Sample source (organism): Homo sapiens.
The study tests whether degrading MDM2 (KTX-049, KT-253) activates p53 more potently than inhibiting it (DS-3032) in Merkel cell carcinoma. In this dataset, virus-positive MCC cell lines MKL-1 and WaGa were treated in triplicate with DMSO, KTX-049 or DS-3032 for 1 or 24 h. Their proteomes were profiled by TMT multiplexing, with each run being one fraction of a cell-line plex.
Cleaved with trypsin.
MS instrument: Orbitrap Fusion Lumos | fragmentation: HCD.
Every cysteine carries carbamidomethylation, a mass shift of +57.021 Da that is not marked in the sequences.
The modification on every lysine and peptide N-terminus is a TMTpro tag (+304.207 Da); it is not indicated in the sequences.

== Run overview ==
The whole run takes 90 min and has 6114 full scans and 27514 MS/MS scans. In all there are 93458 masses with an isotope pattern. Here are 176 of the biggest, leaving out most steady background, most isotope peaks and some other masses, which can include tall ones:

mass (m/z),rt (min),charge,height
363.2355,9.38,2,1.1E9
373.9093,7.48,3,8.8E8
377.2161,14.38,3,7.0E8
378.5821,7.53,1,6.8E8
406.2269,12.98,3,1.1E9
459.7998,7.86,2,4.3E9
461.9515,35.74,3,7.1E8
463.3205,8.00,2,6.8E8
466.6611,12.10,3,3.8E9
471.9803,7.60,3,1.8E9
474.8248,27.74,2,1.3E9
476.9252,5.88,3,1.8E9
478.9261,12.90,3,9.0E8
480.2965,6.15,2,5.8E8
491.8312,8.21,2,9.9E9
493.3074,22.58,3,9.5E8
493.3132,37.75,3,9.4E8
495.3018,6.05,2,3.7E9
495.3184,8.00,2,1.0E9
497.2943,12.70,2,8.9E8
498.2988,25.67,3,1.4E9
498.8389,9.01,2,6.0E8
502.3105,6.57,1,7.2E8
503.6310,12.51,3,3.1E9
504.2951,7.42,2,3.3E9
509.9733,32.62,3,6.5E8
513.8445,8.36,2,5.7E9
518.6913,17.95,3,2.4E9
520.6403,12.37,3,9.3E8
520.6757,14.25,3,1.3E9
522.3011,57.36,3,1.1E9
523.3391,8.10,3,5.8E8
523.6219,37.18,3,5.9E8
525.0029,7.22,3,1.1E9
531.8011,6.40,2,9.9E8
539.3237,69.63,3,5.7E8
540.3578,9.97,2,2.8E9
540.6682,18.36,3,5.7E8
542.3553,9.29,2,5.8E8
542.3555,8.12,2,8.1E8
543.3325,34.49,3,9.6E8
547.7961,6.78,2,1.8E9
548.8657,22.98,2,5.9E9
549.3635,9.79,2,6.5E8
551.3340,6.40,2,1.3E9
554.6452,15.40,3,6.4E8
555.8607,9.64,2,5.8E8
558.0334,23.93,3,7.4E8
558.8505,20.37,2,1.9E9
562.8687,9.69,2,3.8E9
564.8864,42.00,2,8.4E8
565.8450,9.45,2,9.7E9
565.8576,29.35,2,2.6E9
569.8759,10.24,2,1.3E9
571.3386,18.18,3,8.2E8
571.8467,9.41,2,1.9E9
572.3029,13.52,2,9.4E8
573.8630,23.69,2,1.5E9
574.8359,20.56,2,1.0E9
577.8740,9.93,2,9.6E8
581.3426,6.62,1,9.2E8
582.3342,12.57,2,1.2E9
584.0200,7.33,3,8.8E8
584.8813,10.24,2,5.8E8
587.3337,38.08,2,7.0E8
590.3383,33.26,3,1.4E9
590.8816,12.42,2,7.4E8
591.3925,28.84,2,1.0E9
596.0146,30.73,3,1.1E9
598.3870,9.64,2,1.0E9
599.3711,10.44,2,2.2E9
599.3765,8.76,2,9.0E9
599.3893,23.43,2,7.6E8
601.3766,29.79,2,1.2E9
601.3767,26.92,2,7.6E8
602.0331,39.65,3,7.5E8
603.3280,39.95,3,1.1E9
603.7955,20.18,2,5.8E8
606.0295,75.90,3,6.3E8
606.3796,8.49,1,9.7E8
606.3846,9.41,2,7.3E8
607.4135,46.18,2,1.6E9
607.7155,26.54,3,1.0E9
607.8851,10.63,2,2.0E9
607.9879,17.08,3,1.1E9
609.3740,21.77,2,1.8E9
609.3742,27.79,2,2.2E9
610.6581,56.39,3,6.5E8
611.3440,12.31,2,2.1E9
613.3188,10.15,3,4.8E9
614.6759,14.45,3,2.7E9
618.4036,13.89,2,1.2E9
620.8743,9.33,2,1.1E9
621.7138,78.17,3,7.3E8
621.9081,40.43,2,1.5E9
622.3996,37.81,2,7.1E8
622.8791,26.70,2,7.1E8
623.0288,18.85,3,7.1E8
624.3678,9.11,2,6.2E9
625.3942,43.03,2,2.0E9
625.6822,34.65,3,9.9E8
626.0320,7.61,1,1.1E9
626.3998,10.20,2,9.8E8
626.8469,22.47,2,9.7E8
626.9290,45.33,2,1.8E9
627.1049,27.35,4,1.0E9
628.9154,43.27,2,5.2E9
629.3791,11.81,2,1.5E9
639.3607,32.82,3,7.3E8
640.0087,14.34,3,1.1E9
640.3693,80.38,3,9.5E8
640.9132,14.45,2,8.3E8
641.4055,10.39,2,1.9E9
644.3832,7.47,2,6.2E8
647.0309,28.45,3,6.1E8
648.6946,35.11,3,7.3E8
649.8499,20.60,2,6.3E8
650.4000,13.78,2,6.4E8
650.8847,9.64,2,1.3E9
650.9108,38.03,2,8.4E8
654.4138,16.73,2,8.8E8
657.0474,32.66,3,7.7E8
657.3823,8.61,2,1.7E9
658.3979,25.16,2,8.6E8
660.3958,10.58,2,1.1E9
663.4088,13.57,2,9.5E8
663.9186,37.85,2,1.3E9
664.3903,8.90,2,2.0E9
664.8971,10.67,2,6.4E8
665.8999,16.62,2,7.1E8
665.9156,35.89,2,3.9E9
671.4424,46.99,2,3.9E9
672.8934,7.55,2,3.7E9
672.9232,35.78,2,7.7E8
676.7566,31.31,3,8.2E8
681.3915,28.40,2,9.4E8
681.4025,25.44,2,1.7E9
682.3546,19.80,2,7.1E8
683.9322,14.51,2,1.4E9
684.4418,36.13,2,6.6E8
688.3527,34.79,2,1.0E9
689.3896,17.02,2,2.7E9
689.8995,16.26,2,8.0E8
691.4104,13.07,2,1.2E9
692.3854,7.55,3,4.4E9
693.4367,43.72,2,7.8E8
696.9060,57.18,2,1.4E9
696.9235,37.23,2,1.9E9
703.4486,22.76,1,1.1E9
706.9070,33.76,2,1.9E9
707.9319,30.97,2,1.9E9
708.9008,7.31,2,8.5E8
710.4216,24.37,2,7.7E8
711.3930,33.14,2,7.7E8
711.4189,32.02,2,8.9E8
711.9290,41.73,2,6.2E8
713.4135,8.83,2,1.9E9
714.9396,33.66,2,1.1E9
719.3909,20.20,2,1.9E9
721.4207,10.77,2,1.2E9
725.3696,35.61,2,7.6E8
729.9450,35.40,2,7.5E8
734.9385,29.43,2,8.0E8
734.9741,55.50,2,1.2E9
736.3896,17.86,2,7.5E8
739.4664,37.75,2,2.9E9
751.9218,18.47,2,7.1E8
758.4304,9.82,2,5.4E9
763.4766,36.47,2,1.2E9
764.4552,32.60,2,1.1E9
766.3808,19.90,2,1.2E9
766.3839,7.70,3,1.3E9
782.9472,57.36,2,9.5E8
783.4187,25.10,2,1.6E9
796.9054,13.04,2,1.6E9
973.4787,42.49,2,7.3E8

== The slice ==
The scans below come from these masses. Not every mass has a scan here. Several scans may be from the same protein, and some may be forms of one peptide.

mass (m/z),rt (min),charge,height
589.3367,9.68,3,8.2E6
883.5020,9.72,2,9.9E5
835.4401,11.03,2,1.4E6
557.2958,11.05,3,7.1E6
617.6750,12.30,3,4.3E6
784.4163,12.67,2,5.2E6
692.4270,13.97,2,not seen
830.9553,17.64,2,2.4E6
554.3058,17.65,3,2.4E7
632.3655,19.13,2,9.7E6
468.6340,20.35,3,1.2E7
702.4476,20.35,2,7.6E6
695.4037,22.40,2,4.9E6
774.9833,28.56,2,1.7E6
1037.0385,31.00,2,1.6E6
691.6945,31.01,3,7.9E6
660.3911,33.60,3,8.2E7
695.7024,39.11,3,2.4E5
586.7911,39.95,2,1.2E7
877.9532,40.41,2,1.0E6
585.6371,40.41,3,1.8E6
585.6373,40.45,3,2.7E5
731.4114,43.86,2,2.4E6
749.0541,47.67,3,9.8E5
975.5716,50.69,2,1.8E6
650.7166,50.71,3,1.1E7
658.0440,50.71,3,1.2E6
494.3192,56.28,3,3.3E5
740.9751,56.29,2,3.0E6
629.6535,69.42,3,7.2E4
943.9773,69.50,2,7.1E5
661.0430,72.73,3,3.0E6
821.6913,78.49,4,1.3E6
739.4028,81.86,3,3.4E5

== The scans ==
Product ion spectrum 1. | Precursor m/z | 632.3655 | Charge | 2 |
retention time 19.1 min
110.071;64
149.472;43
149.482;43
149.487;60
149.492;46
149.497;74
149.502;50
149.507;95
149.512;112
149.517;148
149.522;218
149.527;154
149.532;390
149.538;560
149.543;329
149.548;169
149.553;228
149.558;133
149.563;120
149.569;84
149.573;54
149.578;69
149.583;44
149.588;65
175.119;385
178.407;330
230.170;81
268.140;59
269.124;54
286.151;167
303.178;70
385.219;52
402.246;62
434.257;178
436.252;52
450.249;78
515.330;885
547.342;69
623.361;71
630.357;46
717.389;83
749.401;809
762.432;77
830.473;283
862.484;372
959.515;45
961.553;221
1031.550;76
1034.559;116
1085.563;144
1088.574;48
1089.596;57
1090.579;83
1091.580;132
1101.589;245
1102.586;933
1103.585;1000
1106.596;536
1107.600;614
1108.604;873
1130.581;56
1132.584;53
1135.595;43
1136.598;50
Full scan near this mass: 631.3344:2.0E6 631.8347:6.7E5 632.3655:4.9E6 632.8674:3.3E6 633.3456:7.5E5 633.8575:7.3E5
Leading candidate: EISDIVQR
Probability: 0.99
Protein: Tyrosine-protein kinase ABL1 (ABL1, P00519)
Fragment ions: y4 (515.33), b4 (749.40), y1 (175.12), b5 (862.48), y7 (830.47), b6 (961.55), b1 (434.26), y2-NH3 (286.15), y6 (717.39), precursor-H2O^2+ (623.36), y2 (303.18), b2 (547.34), y3 (402.25), y3-NH3 (385.22), y5 (630.36)

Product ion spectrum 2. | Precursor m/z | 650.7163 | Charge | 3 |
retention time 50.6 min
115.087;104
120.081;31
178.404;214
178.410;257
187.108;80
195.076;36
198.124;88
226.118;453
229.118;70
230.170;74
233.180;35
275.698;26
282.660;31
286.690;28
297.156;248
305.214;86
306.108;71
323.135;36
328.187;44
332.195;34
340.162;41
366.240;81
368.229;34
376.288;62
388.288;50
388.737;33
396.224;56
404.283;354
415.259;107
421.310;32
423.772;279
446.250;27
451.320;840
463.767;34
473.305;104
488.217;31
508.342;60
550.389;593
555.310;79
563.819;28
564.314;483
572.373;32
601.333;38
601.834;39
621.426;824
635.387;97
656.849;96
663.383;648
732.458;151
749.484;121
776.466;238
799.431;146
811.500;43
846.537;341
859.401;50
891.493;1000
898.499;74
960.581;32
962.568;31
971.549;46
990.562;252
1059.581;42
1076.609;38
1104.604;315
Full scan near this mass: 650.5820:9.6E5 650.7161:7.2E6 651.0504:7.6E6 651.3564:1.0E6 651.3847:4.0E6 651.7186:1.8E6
Leading candidate: VCVLDVNPQAVK
Probability: 0.99
Protein: MAGUK p55 subfamily member 2 (MPP2, Q14168)
Fragment ions: b5 (891.49), y1 (451.32), y3 (621.43), b3 (663.38), y2 (550.39), b2 (564.31), internal PQ (226.12), b1 (404.28), y5 (846.54), b7 (1104.60), y5^2+ (423.77), b6 (990.56), internal PQA (297.16), b4 (776.47), y4-NH3 (732.46), y4 (749.48), y5-NH3^2+ (415.26), a3 (635.39), internal PQ-CO (198.12), intact tag (305.21), internal LD (229.12), a1 (376.29), internal PQAV (396.22), internal VLD (328.19), internal NPQ (340.16), a7 (1076.61), y6 (960.58), a6 (962.57), internal CVLD (488.22), y2^2+ (275.70)

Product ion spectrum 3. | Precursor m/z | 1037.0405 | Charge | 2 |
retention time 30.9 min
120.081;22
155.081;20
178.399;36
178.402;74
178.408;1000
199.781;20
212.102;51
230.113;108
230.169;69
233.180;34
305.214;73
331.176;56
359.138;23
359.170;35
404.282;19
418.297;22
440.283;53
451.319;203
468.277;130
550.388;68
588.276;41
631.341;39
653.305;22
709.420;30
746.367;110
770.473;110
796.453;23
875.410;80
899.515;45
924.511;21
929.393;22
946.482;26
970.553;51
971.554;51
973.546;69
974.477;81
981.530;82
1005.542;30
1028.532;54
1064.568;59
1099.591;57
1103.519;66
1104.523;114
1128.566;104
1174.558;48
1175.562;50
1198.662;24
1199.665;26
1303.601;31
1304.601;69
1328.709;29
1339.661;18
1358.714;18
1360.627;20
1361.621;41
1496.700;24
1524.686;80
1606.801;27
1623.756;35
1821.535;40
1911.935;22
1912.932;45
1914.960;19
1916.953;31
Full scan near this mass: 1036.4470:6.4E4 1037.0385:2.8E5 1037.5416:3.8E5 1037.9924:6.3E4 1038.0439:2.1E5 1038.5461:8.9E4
Leading candidate: YYDEVEAEGYVK
Probability: 0.99
Protein: Ubiquitin carboxyl-terminal hydrolase 11 (USP11, P51784)
Fragment ions: y1 (451.32), b1 (468.28), b3 (746.37), y4 (770.47), b5 (974.48), b4 (875.41), intact tag (305.21), y2 (550.39), b6 (1103.52), y7 (1099.59), precursor-NH3^2+ (1028.53), a1 (440.28), y6 (970.55), y6 13C (971.55), b7 13C (1175.56), b7 (1174.56), y5 (899.52), b2 (631.34), b8 (1303.60), a5 (946.48), y8 13C (1199.67), y8 (1198.66), b9 (1360.63)

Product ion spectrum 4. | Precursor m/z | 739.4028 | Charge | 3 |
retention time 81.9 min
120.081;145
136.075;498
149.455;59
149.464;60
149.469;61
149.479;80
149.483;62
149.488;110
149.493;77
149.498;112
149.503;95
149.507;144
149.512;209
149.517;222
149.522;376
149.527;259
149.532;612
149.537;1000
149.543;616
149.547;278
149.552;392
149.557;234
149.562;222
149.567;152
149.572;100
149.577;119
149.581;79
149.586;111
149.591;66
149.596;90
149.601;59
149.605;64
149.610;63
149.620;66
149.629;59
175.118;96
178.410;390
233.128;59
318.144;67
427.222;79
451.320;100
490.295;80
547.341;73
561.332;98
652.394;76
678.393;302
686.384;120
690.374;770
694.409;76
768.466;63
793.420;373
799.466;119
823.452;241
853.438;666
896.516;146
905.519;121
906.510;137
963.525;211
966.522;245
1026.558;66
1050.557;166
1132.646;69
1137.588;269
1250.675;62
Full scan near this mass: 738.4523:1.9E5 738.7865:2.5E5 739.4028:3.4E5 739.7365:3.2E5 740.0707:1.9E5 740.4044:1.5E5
Leading candidate: NAAEYLLSSGIN(+0.98)GSFLVR
Probability: 0.99
Protein: Tyrosine-protein kinase ABL1 (ABL1, P00519)
Fragment ions: b4 (690.37), b5 (853.44), Y immonium (136.08), y7 (793.42), y6 (678.39), y11 (1137.59), b6 (966.52), y9 (963.53), y10 (1050.56), F immonium (120.08), y8 (906.51), b3 (561.33), y1 (175.12), b2 (490.30), y12 (1250.68)

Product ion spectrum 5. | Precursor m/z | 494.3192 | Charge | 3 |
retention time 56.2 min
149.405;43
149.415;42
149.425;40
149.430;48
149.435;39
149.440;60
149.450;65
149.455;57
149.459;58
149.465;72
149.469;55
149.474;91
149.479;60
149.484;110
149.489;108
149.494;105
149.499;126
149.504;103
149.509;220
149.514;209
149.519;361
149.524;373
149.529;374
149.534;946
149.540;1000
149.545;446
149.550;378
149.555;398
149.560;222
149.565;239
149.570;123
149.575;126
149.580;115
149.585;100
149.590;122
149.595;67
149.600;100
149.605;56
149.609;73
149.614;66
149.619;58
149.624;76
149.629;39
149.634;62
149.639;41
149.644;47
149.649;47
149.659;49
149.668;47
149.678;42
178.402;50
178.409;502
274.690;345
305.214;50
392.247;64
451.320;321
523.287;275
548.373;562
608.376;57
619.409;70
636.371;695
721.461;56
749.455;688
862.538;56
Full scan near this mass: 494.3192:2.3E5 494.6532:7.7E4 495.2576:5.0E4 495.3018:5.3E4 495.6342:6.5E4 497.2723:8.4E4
Leading candidate: SMLLLAPK
Probability: 0.99
Protein: N-terminal kinase-like protein (SCYL1, Q96KG9)
Fragment ions: b3 (636.37), b4 (749.46), y2 (548.37), y2^2+ (274.69), y1 (451.32), b2 (523.29), y3 (619.41), b1 (392.25), a3 (608.38), a4 (721.46), b5 (862.54), intact tag (305.21)

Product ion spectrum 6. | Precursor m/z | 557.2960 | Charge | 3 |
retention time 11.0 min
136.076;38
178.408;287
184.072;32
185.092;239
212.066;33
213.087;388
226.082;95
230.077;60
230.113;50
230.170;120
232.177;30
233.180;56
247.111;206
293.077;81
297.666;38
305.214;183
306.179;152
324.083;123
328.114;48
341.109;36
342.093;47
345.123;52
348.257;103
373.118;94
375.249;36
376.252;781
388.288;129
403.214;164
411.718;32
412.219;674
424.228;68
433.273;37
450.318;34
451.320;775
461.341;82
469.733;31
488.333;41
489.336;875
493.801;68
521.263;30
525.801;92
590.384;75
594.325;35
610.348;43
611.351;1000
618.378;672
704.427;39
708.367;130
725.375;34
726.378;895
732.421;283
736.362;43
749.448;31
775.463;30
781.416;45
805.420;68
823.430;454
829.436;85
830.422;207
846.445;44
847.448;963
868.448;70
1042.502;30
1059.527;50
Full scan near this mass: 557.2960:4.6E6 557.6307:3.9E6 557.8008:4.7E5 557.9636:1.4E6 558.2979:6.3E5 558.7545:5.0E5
Leading candidate: ALENDPDCK
Probability: 0.99
Protein: Plastin-1 (PLS1, Q14651)
Fragment ions: y2 (611.35), b5 (847.45), y3 (726.38), b2 (489.34), b1 (376.25), y1 (451.32), y4^2+ (412.22), b3 (618.38), y4 (823.43), internal DP (213.09), b4 (732.42), internal DP-CO (185.09), b5-NH3 (830.42), intact tag (305.21), y4-H2O^2+ (403.21), y2^2+ (306.18), y3-H2O (708.37), a1 (348.26), internal PDC (373.12), b5-H2O (829.44), a2 (461.34), a3 (590.38), y4-H2O (805.42), internal ND (230.08), b7 (1059.53), internal DPD (328.11), a4 (704.43), y2-NH3^2+ (297.67), y2-NH3 (594.33), y5^2+ (469.73), b7-NH3 (1042.50)

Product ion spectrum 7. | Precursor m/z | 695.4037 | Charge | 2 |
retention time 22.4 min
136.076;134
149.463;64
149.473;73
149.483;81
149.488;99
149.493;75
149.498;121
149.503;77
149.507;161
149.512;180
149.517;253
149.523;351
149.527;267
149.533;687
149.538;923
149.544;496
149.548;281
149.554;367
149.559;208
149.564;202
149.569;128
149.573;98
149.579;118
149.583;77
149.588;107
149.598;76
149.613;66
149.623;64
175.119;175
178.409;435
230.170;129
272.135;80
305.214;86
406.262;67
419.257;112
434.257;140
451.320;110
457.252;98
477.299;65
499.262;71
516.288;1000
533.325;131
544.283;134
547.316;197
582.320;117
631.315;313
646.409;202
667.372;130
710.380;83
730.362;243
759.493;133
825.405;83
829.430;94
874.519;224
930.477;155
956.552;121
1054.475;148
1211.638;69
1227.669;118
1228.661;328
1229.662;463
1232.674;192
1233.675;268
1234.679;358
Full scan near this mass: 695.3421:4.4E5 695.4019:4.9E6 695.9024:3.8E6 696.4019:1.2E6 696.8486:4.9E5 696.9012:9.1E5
Leading candidate: EVLIN(+0.98)NINR
Probability: 0.99
Protein: Eukaryotic translation initiation factor 2 subunit 1 (EIF2S1, P05198)
Fragment ions: y4 (516.29), y5 (631.32), b5 (874.52), b3 (646.41), y1 (175.12), b1 (434.26), b4 (759.49), b2 (533.33), y8 (956.55), intact tag (305.21), y2-NH3 (272.14), y4-NH3 (499.26), a1 (406.26)

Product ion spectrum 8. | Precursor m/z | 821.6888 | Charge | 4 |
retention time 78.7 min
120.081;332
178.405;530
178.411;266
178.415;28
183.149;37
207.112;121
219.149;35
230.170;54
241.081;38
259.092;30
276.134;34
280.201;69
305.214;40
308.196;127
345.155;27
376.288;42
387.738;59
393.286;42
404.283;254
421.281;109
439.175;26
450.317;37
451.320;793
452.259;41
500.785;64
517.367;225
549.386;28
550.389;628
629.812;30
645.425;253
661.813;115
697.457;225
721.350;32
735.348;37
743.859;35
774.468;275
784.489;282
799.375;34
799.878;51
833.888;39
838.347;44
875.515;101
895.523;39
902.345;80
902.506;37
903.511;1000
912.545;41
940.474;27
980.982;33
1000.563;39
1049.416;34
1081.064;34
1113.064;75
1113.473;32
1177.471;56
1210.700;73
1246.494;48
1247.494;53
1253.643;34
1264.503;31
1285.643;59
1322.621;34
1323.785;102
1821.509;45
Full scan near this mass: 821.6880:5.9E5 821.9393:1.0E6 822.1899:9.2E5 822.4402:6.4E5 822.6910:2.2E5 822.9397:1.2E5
Leading candidate: VLQEEPPLLPGHM(+15.99)GFSGDFQSFVK
Probability: 0.99
Protein: Dual specificity mitogen-activated protein kinase kinase 7 (MAP2K7, O14733)
Fragment ions: b5 (903.51), y1 (451.32), y2 (550.39), F immonium (120.08), y4 (784.49), b4 (774.47), b1 (404.28), b3 (645.43), y3 (697.46), b2 (517.37), internal PPL (308.20), internal PPLL (421.28), b9 (1323.79), a5 (875.52), b18^2+ (1113.06), b8 (1210.70), b21-NH3^2+ (1285.64), a1 (376.29), y5 (912.55), intact tag (305.21), y5-NH3 (895.52), b6 (1000.56), internal EE-H2O (241.08), internal FQ (276.13), y15^2+ (980.98), internal EE (259.09), internal PGHM(+15.99) (439.18)

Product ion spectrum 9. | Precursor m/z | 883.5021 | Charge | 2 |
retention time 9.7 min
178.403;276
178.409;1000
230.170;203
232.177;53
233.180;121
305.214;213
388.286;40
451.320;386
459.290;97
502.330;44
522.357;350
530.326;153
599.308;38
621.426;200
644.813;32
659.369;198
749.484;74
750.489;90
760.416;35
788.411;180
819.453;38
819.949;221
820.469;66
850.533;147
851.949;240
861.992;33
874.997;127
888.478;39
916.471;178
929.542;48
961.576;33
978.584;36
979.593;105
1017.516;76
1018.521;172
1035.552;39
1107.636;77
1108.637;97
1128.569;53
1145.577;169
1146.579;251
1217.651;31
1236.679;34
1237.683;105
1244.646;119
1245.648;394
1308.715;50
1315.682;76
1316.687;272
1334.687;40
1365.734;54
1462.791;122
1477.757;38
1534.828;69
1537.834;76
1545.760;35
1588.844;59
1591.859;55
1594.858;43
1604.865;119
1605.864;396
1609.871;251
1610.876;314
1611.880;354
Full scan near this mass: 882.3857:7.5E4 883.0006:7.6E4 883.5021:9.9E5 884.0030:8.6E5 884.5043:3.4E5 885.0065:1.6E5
Leading candidate: PGAEEQTQVAK
Probability: 0.99
Protein: N-terminal kinase-like protein (SCYL1, Q96KG9)
Fragment ions: y1 (451.32), y2 (522.36), intact tag (305.21), y3 (621.43), b4 (659.37), b5 (788.41), b6 (916.47), b8 (1145.58), b3 (530.33), y5 (850.53), b9 (1244.65), b2 (459.29), y7 13C (1108.64), y7 (1107.64), b7 (1017.52), b10 (1315.68), y4 (749.48), a3 (502.33), a6 (888.48), y6 (978.58), a5 (760.42), y8 (1236.68)

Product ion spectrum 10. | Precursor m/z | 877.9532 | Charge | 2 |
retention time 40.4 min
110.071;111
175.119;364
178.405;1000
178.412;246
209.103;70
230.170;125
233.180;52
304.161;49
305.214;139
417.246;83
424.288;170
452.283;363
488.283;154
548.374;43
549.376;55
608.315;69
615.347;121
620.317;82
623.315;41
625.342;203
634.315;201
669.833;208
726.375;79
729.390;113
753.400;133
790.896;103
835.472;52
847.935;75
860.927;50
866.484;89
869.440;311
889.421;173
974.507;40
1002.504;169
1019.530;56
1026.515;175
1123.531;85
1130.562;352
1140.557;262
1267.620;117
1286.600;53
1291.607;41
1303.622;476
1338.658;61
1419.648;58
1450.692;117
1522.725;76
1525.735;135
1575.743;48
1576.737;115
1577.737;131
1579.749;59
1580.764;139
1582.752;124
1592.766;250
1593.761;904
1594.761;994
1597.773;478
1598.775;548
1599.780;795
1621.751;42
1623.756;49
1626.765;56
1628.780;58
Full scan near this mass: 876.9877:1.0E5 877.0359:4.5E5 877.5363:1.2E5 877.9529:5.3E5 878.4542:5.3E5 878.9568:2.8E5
Leading candidate: FYNCLQHALER
Probability: 0.99
Protein: tRNA wybutosine-synthesizing protein 3 homolog (TYW3, Q6IPR3)
Fragment ions: y10 (1303.62), y1 (175.12), b1 (452.28), b6 (1130.56), precursor-NH3^2+ (869.44), y9 (1140.56), b8^2+ (669.83), y5 (625.34), b7^2+ (634.32), y8 (1026.52), b4 (889.42), a1 (424.29), b5 (1002.50), y4 (488.28), intact tag (305.21), y6 (753.40), b2 (615.35), b7 (1267.62), b3 (729.39), H immonium (110.07), b10^2+ (790.90), y7 (866.48), y9-NH3 (1123.53), y3 (417.25), b9^2+ (726.38), internal HA (209.10), y5-NH3 (608.32), b8 (1338.66), y10-NH3 (1286.60), y2 (304.16), a5 (974.51)

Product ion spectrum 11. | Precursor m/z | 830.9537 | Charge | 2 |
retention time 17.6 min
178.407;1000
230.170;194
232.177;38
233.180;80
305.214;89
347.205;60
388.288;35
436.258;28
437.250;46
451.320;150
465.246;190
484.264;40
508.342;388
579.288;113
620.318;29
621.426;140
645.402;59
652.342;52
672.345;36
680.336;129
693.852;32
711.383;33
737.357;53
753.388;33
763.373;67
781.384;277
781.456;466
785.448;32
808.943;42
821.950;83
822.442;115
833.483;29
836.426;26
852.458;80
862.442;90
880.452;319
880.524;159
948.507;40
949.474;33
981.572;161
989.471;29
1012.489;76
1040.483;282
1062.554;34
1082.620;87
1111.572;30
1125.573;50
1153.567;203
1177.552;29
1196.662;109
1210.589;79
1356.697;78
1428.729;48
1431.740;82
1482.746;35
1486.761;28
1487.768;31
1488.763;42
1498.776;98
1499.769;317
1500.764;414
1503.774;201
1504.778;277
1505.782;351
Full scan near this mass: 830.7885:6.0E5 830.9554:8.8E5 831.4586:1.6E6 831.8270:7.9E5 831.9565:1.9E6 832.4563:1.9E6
Leading candidate: CNTTVCLGK
Probability: 0.99
Protein: N-terminal kinase-like protein (SCYL1, Q96KG9)
Fragment ions: y4 (781.46), y2 (508.34), b5 (880.45), b6 (1040.48), b4 (781.38), b7 (1153.57), b1 (465.25), y6 (981.57), y5 (880.52), y1 (451.32), y3 (621.43), b3 (680.34), precursor-NH3^2+ (822.44), b2 (579.29), y8 (1196.66), b5-H2O (862.44), intact tag (305.21), y7 (1082.62), precursor-H2O^2+ (821.95), a5 (852.46), b8 (1210.59), a6 (1012.49), b4-H2O (763.37), a3 (652.34), a7 (1125.57), a1 (437.25), a4 (753.39)

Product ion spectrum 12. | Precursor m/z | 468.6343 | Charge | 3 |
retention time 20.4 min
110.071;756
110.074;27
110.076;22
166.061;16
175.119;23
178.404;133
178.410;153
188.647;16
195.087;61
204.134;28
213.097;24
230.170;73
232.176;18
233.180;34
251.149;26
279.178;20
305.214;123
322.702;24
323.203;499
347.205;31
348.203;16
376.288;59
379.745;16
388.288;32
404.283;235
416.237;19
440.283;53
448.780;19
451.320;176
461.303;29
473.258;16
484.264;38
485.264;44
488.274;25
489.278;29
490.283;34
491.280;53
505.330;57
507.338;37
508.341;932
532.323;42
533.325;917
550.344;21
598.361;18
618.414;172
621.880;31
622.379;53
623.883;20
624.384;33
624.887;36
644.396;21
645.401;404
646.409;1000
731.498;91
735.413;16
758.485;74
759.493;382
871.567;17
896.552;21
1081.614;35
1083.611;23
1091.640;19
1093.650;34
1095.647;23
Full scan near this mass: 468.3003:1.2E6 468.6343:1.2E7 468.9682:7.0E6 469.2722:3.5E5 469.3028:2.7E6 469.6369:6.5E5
Leading candidate: VELIHGK
Probability: 0.99
Protein: Cytoskeleton-associated protein 5 (CKAP5, Q14008)
Fragment ions: b3 (646.41), y2 (508.34), b2 (533.33), H immonium (110.07), y3^2+ (323.20), y3 (645.40), b4 (759.49), b1 (404.28), y1 (451.32), a3 (618.41), intact tag (305.21), a4 (731.50), y4 (758.49), internal HG (195.09), a1 (376.29), a2 (505.33), internal IH (251.15), b5 (896.55), b5^2+ (448.78), y5 (871.57), y4^2+ (379.75)

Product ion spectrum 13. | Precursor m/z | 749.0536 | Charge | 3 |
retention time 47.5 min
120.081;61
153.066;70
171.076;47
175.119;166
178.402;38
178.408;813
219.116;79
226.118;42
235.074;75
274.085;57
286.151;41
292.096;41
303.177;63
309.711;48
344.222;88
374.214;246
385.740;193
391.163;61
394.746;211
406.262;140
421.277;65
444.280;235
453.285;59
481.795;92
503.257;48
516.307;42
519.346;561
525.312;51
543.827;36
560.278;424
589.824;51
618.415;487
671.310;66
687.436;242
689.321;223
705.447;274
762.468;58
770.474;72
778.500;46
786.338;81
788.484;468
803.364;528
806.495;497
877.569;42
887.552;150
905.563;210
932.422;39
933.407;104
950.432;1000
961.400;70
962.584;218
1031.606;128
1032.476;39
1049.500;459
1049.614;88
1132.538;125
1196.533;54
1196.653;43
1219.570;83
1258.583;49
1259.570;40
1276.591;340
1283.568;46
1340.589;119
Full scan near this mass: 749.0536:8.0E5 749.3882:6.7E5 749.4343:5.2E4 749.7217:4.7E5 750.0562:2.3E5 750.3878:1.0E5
Leading candidate: TLVSTVGSM(+15.99)VFNEGEAQR
Probability: 0.99
Protein: Ribosome-binding protein 1 (RRBP1, Q9P2E9)
Fragment ions: y8 (950.43), b2 (519.35), y7 (803.36), b5 (806.50), b3 (618.42), b5-H2O (788.48), y9 (1049.50), y5 (560.28), y12-CH4SO (1276.59), b4 (705.45), y3 (374.21), b4-H2O (687.44), y6 (689.32), b7 (962.58), b6 (905.56), y1 (175.12), b6-H2O (887.55), b1 (406.26), b8-H2O (1031.61), y10-CH4SO (1132.54), y12 (1340.59), y8-NH3 (933.41), b8 (1049.61), y11-CH4SO (1219.57), y7-NH3 (786.34), internal SM(+15.99) (235.07), y6-H2O (671.31), y2 (303.18), F immonium (120.08), internal FNE (391.16), internal GSM(+15.99)-H2O (274.09), y10 (1196.53), y4 (503.26), y11 (1283.57), a5 (778.50), b9 (1196.65), a6 (877.57), y2-NH3 (286.15), internal GSM(+15.99) (292.10), y8-H2O (932.42), y9-NH3 (1032.48)

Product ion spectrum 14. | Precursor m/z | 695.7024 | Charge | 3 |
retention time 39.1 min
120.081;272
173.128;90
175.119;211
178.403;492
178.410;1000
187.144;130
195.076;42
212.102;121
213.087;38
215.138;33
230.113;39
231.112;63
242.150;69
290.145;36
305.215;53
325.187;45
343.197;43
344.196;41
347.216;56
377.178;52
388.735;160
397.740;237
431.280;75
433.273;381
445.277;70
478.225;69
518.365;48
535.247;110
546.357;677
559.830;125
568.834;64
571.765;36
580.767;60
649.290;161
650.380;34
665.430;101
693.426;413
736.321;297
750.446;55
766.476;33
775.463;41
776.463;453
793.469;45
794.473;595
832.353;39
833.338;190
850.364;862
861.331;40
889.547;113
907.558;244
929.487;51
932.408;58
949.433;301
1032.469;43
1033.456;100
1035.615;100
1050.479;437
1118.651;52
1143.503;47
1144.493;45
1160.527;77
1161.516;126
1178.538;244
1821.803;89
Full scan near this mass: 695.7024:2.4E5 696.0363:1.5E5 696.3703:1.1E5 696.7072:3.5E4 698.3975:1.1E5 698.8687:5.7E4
Leading candidate: QLFTLQTVNSNGTSDR
Probability: 0.99
Protein: Ubiquitin carboxyl-terminal hydrolase 11 (USP11, P51784)
Fragment ions: y8 (850.36), b2 (546.36), b4 (794.47), b4-H2O (776.46), y10 (1050.48), b3 (693.43), b1 (433.27), y9 (949.43), y7 (736.32), F immonium (120.08), b5 (907.56), y11 (1178.54), y1 (175.12), y8-NH3 (833.34), y6 (649.29), internal TL-CO (187.14), y11-NH3 (1161.52), internal QT-H2O (212.10), b5-H2O (889.55), y5 (535.25), a3 (665.43), b6 (1035.62), y10-NH3 (1033.46), y11-H2O (1160.53), internal LQ (242.15), y4 (478.23), y11-H2O^2+ (580.77), y9-NH3 (932.41), intact tag (305.22), y3 (377.18), b7-H2O (1118.65), a2 (518.37), internal TLQ-H2O (325.19), internal TLQ (343.20), y10-H2O (1032.47), y8-H2O (832.35), internal QT (230.11), y2 (290.15), internal TL (215.14), a4 (766.48)

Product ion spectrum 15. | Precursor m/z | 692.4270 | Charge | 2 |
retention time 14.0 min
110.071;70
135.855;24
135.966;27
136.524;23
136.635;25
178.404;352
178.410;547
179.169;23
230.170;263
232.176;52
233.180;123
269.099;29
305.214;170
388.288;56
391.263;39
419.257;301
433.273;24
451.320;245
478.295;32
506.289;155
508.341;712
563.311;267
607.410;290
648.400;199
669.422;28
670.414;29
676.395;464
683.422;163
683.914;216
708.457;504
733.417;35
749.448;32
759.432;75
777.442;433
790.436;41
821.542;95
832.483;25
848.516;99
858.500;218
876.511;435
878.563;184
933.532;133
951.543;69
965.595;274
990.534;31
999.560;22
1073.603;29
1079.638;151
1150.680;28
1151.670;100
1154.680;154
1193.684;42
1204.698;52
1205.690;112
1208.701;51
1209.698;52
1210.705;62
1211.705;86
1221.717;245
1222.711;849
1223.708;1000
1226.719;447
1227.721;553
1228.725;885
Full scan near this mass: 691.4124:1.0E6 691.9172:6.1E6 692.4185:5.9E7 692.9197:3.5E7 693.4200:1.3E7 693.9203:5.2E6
Leading candidate: NSGITVGK
Probability: 0.99
Protein: tRNA wybutosine-synthesizing protein 3 homolog (TYW3, Q6IPR3)
Fragment ions: y2 (508.34), y4 (708.46), b4 (676.40), b6 (876.51), b5 (777.44), b1 (419.26), y3 (607.41), y7 (965.60), b3 (563.31), y1 (451.32), b6-H2O (858.50), precursor-NH3^2+ (683.91), a4 (648.40), y6 (878.56), intact tag (305.21), precursor-H2O^2+ (683.42), b2 (506.29), b7 (933.53), a6 (848.52), y5 (821.54), b5-H2O (759.43), a1 (391.26), a2 (478.30), a5 (749.45)

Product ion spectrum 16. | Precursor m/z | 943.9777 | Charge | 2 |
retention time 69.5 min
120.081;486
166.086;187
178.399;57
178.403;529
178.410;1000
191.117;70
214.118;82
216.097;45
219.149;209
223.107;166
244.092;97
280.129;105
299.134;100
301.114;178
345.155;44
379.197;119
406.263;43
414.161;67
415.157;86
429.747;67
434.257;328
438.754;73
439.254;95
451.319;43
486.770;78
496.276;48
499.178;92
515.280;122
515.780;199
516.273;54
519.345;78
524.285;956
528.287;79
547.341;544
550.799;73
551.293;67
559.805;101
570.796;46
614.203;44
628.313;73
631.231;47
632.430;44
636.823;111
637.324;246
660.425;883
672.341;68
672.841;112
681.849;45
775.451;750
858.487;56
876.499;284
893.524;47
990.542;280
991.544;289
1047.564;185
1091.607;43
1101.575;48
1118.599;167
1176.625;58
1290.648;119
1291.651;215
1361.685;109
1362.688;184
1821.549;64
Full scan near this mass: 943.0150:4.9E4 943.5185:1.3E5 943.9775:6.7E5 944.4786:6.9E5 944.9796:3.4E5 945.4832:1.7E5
Leading candidate: EIIDTNGAGDAFVGGF
Probability: 0.99
Protein: Adenosine kinase (ADK, P55263)
Fragment ions: b3 (660.43), b4 (775.45), b2 (547.34), F immonium (120.08), b1 (434.26), b6 13C (991.54), b5 (876.50), b6 (990.54), y1 (166.09), b7 (1047.56), internal GAGD (301.11), b8 (1118.60), y2 (223.11), y4 (379.20), b10 (1290.65), b11 (1361.69), y3 (280.13), internal AGD (244.09), internal VGG (214.12), a2 (519.35), b5-H2O (858.49), b8-NH3 (1101.58), internal TN (216.10), a3 (632.43), a1 (406.26)

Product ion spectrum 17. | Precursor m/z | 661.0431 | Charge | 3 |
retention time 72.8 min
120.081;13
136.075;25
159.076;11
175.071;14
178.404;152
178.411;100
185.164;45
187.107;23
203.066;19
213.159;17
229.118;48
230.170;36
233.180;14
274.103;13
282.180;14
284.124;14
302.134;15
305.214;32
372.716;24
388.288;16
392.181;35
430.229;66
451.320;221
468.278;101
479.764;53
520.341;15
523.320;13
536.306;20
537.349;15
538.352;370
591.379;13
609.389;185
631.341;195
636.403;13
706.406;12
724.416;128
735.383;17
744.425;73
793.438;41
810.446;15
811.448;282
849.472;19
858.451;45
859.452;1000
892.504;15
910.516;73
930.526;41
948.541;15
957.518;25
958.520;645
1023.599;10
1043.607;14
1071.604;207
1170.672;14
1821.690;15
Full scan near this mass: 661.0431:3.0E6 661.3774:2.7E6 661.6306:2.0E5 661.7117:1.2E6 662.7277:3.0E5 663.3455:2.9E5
Leading candidate: YYLDVLVSDASK
Probability: 0.99
Protein: tRNA (guanine(10)-N(2))-methyltransferase TRMT11 (TRMT11, Q7Z4G4)
Fragment ions: b4 (859.45), b5 (958.52), y2 (538.35), y5 (811.45), y1 (451.32), b6 (1071.60), b2 (631.34), y3 (609.39), y4 (724.42), b1 (468.28), b3 (744.43), y6 (910.52), internal LD (229.12), internal VL-CO (185.16), a5 (930.53), y5-H2O (793.44), internal YLD (392.18), intact tag (305.21), Y immonium (136.08), internal VS (187.11), internal SD (203.07), internal VL (213.16), y2-H2O (520.34), y6-H2O (892.50), internal VSD (302.13), b7 (1170.67), internal SD-CO (175.07), internal VSD-H2O (284.12), a6 (1043.61), internal SDA (274.10), y3-H2O (591.38), y4-H2O (706.41), internal AS (159.08), y7 (1023.60)

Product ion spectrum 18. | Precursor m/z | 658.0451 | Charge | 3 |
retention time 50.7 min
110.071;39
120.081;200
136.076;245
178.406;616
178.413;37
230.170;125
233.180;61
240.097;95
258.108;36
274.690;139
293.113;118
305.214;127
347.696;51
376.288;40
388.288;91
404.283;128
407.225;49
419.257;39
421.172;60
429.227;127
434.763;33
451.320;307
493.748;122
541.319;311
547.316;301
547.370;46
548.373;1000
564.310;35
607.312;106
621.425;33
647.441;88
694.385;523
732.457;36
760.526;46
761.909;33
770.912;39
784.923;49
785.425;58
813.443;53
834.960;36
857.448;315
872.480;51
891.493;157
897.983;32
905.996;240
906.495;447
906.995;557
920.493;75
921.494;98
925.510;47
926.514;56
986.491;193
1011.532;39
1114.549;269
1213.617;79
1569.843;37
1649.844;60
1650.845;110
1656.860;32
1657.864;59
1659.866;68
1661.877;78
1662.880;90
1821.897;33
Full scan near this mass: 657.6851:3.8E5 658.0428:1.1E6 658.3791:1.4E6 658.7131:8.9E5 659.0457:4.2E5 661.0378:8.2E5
Leading candidate: not identified

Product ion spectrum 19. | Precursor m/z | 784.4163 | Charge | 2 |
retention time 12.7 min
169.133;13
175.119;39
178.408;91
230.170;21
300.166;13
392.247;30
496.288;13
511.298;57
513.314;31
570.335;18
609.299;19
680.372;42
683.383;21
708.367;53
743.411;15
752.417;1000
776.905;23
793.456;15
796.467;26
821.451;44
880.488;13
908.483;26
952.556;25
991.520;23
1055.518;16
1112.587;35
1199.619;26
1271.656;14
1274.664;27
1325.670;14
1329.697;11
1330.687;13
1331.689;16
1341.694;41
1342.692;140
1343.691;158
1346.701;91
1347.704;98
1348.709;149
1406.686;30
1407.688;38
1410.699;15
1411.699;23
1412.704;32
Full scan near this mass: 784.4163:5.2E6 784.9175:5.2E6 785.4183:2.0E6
Leading candidate: SCGVISM(+15.99)PVAAR
Probability: 0.90
Protein: Trafficking protein particle complex subunit 10 (TRAPPC10, P48553)
Fragment ions: precursor-CH4SO^2+ (752.42), b4 (708.37), b5 (821.45), a4 (680.37), y1 (175.12), y11-CH4SO (1112.59), y5 (513.31), b1 (392.25), y8-CH4SO (796.47), b6 (908.48), y10-CH4SO (952.56), b7-CH4SO (991.52), y7-CH4SO (683.38), b3 (609.30), b7 (1055.52), a5 (793.46), y5-NH3 (496.29), y3-NH3 (300.17), a6 (880.49)

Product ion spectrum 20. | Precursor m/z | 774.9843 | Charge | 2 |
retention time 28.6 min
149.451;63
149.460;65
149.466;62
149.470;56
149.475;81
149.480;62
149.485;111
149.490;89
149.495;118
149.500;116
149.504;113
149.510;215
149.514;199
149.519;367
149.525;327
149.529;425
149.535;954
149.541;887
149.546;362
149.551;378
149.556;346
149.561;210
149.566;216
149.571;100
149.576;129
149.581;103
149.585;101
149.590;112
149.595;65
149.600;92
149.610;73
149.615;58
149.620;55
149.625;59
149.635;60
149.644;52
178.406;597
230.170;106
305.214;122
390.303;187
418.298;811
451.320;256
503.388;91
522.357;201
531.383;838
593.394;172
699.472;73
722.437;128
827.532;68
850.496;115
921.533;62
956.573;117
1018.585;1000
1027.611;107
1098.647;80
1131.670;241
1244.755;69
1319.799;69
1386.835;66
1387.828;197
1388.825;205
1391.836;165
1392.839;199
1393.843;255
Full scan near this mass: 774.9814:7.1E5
Leading candidate: LLPAQEAAK
Probability: 0.99
Protein: LHFPL tetraspan subfamily member 5 protein (LHFPL5, Q8TAF8)
Fragment ions: y7 (1018.59), b2 (531.38), b1 (418.30), y1 (451.32), y8 (1131.67), y2 (522.36), a1 (390.30), y3 (593.39), y4 (722.44), intact tag (305.21), b6 (956.57), y5 (850.50), b7 (1027.61), a2 (503.39), b8 (1098.65), b4 (699.47), b5 (827.53), y6 (921.53)

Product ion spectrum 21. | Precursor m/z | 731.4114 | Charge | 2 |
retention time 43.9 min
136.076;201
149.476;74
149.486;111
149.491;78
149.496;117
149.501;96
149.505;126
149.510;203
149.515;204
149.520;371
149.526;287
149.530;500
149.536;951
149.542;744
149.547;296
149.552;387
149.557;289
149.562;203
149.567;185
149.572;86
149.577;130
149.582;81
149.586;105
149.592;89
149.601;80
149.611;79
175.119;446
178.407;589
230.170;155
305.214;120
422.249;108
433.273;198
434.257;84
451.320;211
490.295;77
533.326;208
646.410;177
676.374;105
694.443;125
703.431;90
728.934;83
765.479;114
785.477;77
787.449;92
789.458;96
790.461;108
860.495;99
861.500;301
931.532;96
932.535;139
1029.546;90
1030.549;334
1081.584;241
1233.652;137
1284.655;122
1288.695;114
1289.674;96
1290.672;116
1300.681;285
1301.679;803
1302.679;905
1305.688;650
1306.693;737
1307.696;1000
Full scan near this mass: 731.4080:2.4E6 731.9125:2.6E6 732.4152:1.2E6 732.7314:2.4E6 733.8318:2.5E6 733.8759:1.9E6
Leading candidate: QGWLAALQDR
Probability: 0.90
Protein: Nurim (NRM, Q8IXM6)
Fragment ions: y1 (175.12), b1 (433.27), intact tag (305.21), b3 (676.37), b5 (860.50), b4 (789.46), b6 (931.53), y9 (1029.55), b2 (490.30)

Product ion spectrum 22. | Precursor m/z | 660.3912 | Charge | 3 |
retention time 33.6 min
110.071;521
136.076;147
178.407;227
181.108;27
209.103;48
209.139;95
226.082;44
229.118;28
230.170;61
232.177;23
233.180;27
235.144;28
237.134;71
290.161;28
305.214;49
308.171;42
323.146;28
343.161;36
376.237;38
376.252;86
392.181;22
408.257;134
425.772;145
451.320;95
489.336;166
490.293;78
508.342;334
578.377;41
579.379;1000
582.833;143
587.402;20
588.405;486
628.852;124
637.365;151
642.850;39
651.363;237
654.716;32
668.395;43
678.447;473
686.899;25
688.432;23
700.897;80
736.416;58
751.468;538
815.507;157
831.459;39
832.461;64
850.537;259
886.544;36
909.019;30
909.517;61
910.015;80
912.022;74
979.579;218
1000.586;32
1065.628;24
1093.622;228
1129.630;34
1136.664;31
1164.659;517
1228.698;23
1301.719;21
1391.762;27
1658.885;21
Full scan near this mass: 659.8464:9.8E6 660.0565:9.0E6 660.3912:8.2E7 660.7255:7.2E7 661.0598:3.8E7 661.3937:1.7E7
Leading candidate: ALVYVENAHVAGK
Probability: 0.99
Protein: Cytoskeleton-associated protein 5 (CKAP5, Q14008)
Fragment ions: y3 (579.38), b4 (751.47), H immonium (110.07), b8 (1164.66), b3 (588.41), y4 (678.45), y2 (508.34), b5 (850.54), b9^2+ (651.36), b7 (1093.62), b6 (979.58), b2 (489.34), y5 (815.51), Y immonium (136.08), y5^2+ (408.26), y1 (451.32), internal HV-CO (209.14), b1 (376.25), b10^2+ (700.90), internal HV (237.13), b11^2+ (736.42), intact tag (305.21), internal AH (209.10), internal AHV (308.17), b9-NH3^2+ (642.85), internal VEN (343.16), y6 (886.54), y8 (1129.63), precursor-NH3^3+ (654.72), y7 (1000.59), a8 (1136.66), internal VE (229.12), internal NAH (323.15), internal AH-CO (181.11), y10 (1391.76), a7 (1065.63), y9 (1228.70), internal YVE (392.18), b9 (1301.72)

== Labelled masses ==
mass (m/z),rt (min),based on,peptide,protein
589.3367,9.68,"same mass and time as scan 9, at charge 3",PGAEEQTQVAK,SCYL1
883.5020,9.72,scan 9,PGAEEQTQVAK,SCYL1
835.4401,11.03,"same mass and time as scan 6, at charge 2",ALENDPDCK,PLS1
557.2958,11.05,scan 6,ALENDPDCK,PLS1
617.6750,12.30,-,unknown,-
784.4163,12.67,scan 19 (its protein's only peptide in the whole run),SCGVISM(+15.99)PVAAR,TRAPPC10 (rests on one peptide)
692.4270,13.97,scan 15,NSGITVGK,TYW3
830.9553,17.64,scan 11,CNTTVCLGK,SCYL1
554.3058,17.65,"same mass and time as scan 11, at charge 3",CNTTVCLGK,SCYL1
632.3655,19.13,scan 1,EISDIVQR,ABL1
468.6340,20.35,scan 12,VELIHGK,CKAP5
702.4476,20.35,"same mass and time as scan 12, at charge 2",VELIHGK,CKAP5
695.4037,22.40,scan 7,EVLIN(+0.98)NINR,EIF2S1
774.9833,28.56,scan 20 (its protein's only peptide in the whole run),LLPAQEAAK,LHFPL5 (rests on one peptide)
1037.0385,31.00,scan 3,YYDEVEAEGYVK,USP11
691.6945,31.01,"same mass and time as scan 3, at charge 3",YYDEVEAEGYVK,USP11
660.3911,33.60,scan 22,ALVYVENAHVAGK,CKAP5
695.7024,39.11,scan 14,QLFTLQTVNSNGTSDR,USP11
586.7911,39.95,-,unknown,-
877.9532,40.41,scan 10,FYNCLQHALER,TYW3
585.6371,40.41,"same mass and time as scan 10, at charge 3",FYNCLQHALER,TYW3
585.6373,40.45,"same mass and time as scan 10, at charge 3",FYNCLQHALER,TYW3
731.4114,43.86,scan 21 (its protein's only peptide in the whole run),QGWLAALQDR,NRM (rests on one peptide)
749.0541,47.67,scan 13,TLVSTVGSM(+15.99)VFNEGEAQR,RRBP1
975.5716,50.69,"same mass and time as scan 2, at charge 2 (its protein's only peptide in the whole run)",VCVLDVNPQAVK,MPP2 (rests on one peptide)
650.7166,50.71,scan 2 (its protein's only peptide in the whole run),VCVLDVNPQAVK,MPP2 (rests on one peptide)
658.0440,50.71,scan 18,unknown,-
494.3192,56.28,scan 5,SMLLLAPK,SCYL1
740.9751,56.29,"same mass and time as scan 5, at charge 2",SMLLLAPK,SCYL1
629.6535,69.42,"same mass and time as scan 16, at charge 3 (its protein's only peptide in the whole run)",EIIDTNGAGDAFVGGF,ADK (rests on one peptide)
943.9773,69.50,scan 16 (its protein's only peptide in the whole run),EIIDTNGAGDAFVGGF,ADK (rests on one peptide)
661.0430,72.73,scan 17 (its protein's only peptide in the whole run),YYLDVLVSDASK,TRMT11 (rests on one peptide)
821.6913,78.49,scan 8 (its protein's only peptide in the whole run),VLQEEPPLLPGHM(+15.99)GFSGDFQSFVK,MAP2K7 (rests on one peptide)
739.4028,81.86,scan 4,NAAEYLLSSGIN(+0.98)GSFLVR,ABL1

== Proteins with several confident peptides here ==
- Scans 1 and 4: 2 peptides of Tyrosine-protein kinase ABL1 (ABL1, P00519). These scans cover residues 135-152 and 1123-1130 of its 1130 residues.
- Scans 3 and 14: 2 peptides of Ubiquitin carboxyl-terminal hydrolase 11 (USP11, P51784). These scans cover residues 715-730 and 755-766 of its 963 residues.
- Scans 5, 9 and 11: 3 peptides of N-terminal kinase-like protein (SCYL1, Q96KG9). These scans cover residues 52-62, 411-418 and 446-454 of its 808 residues.
- Scans 10 and 15: 2 peptides of tRNA wybutosine-synthesizing protein 3 homolog (TYW3, Q6IPR3). These scans cover residues 129-136 and 188-198 of its 259 residues.
- Scans 12 and 22: 2 peptides of Cytoskeleton-associated protein 5 (CKAP5, Q14008). These scans cover residues 72-84 and 497-503 of its 2032 residues.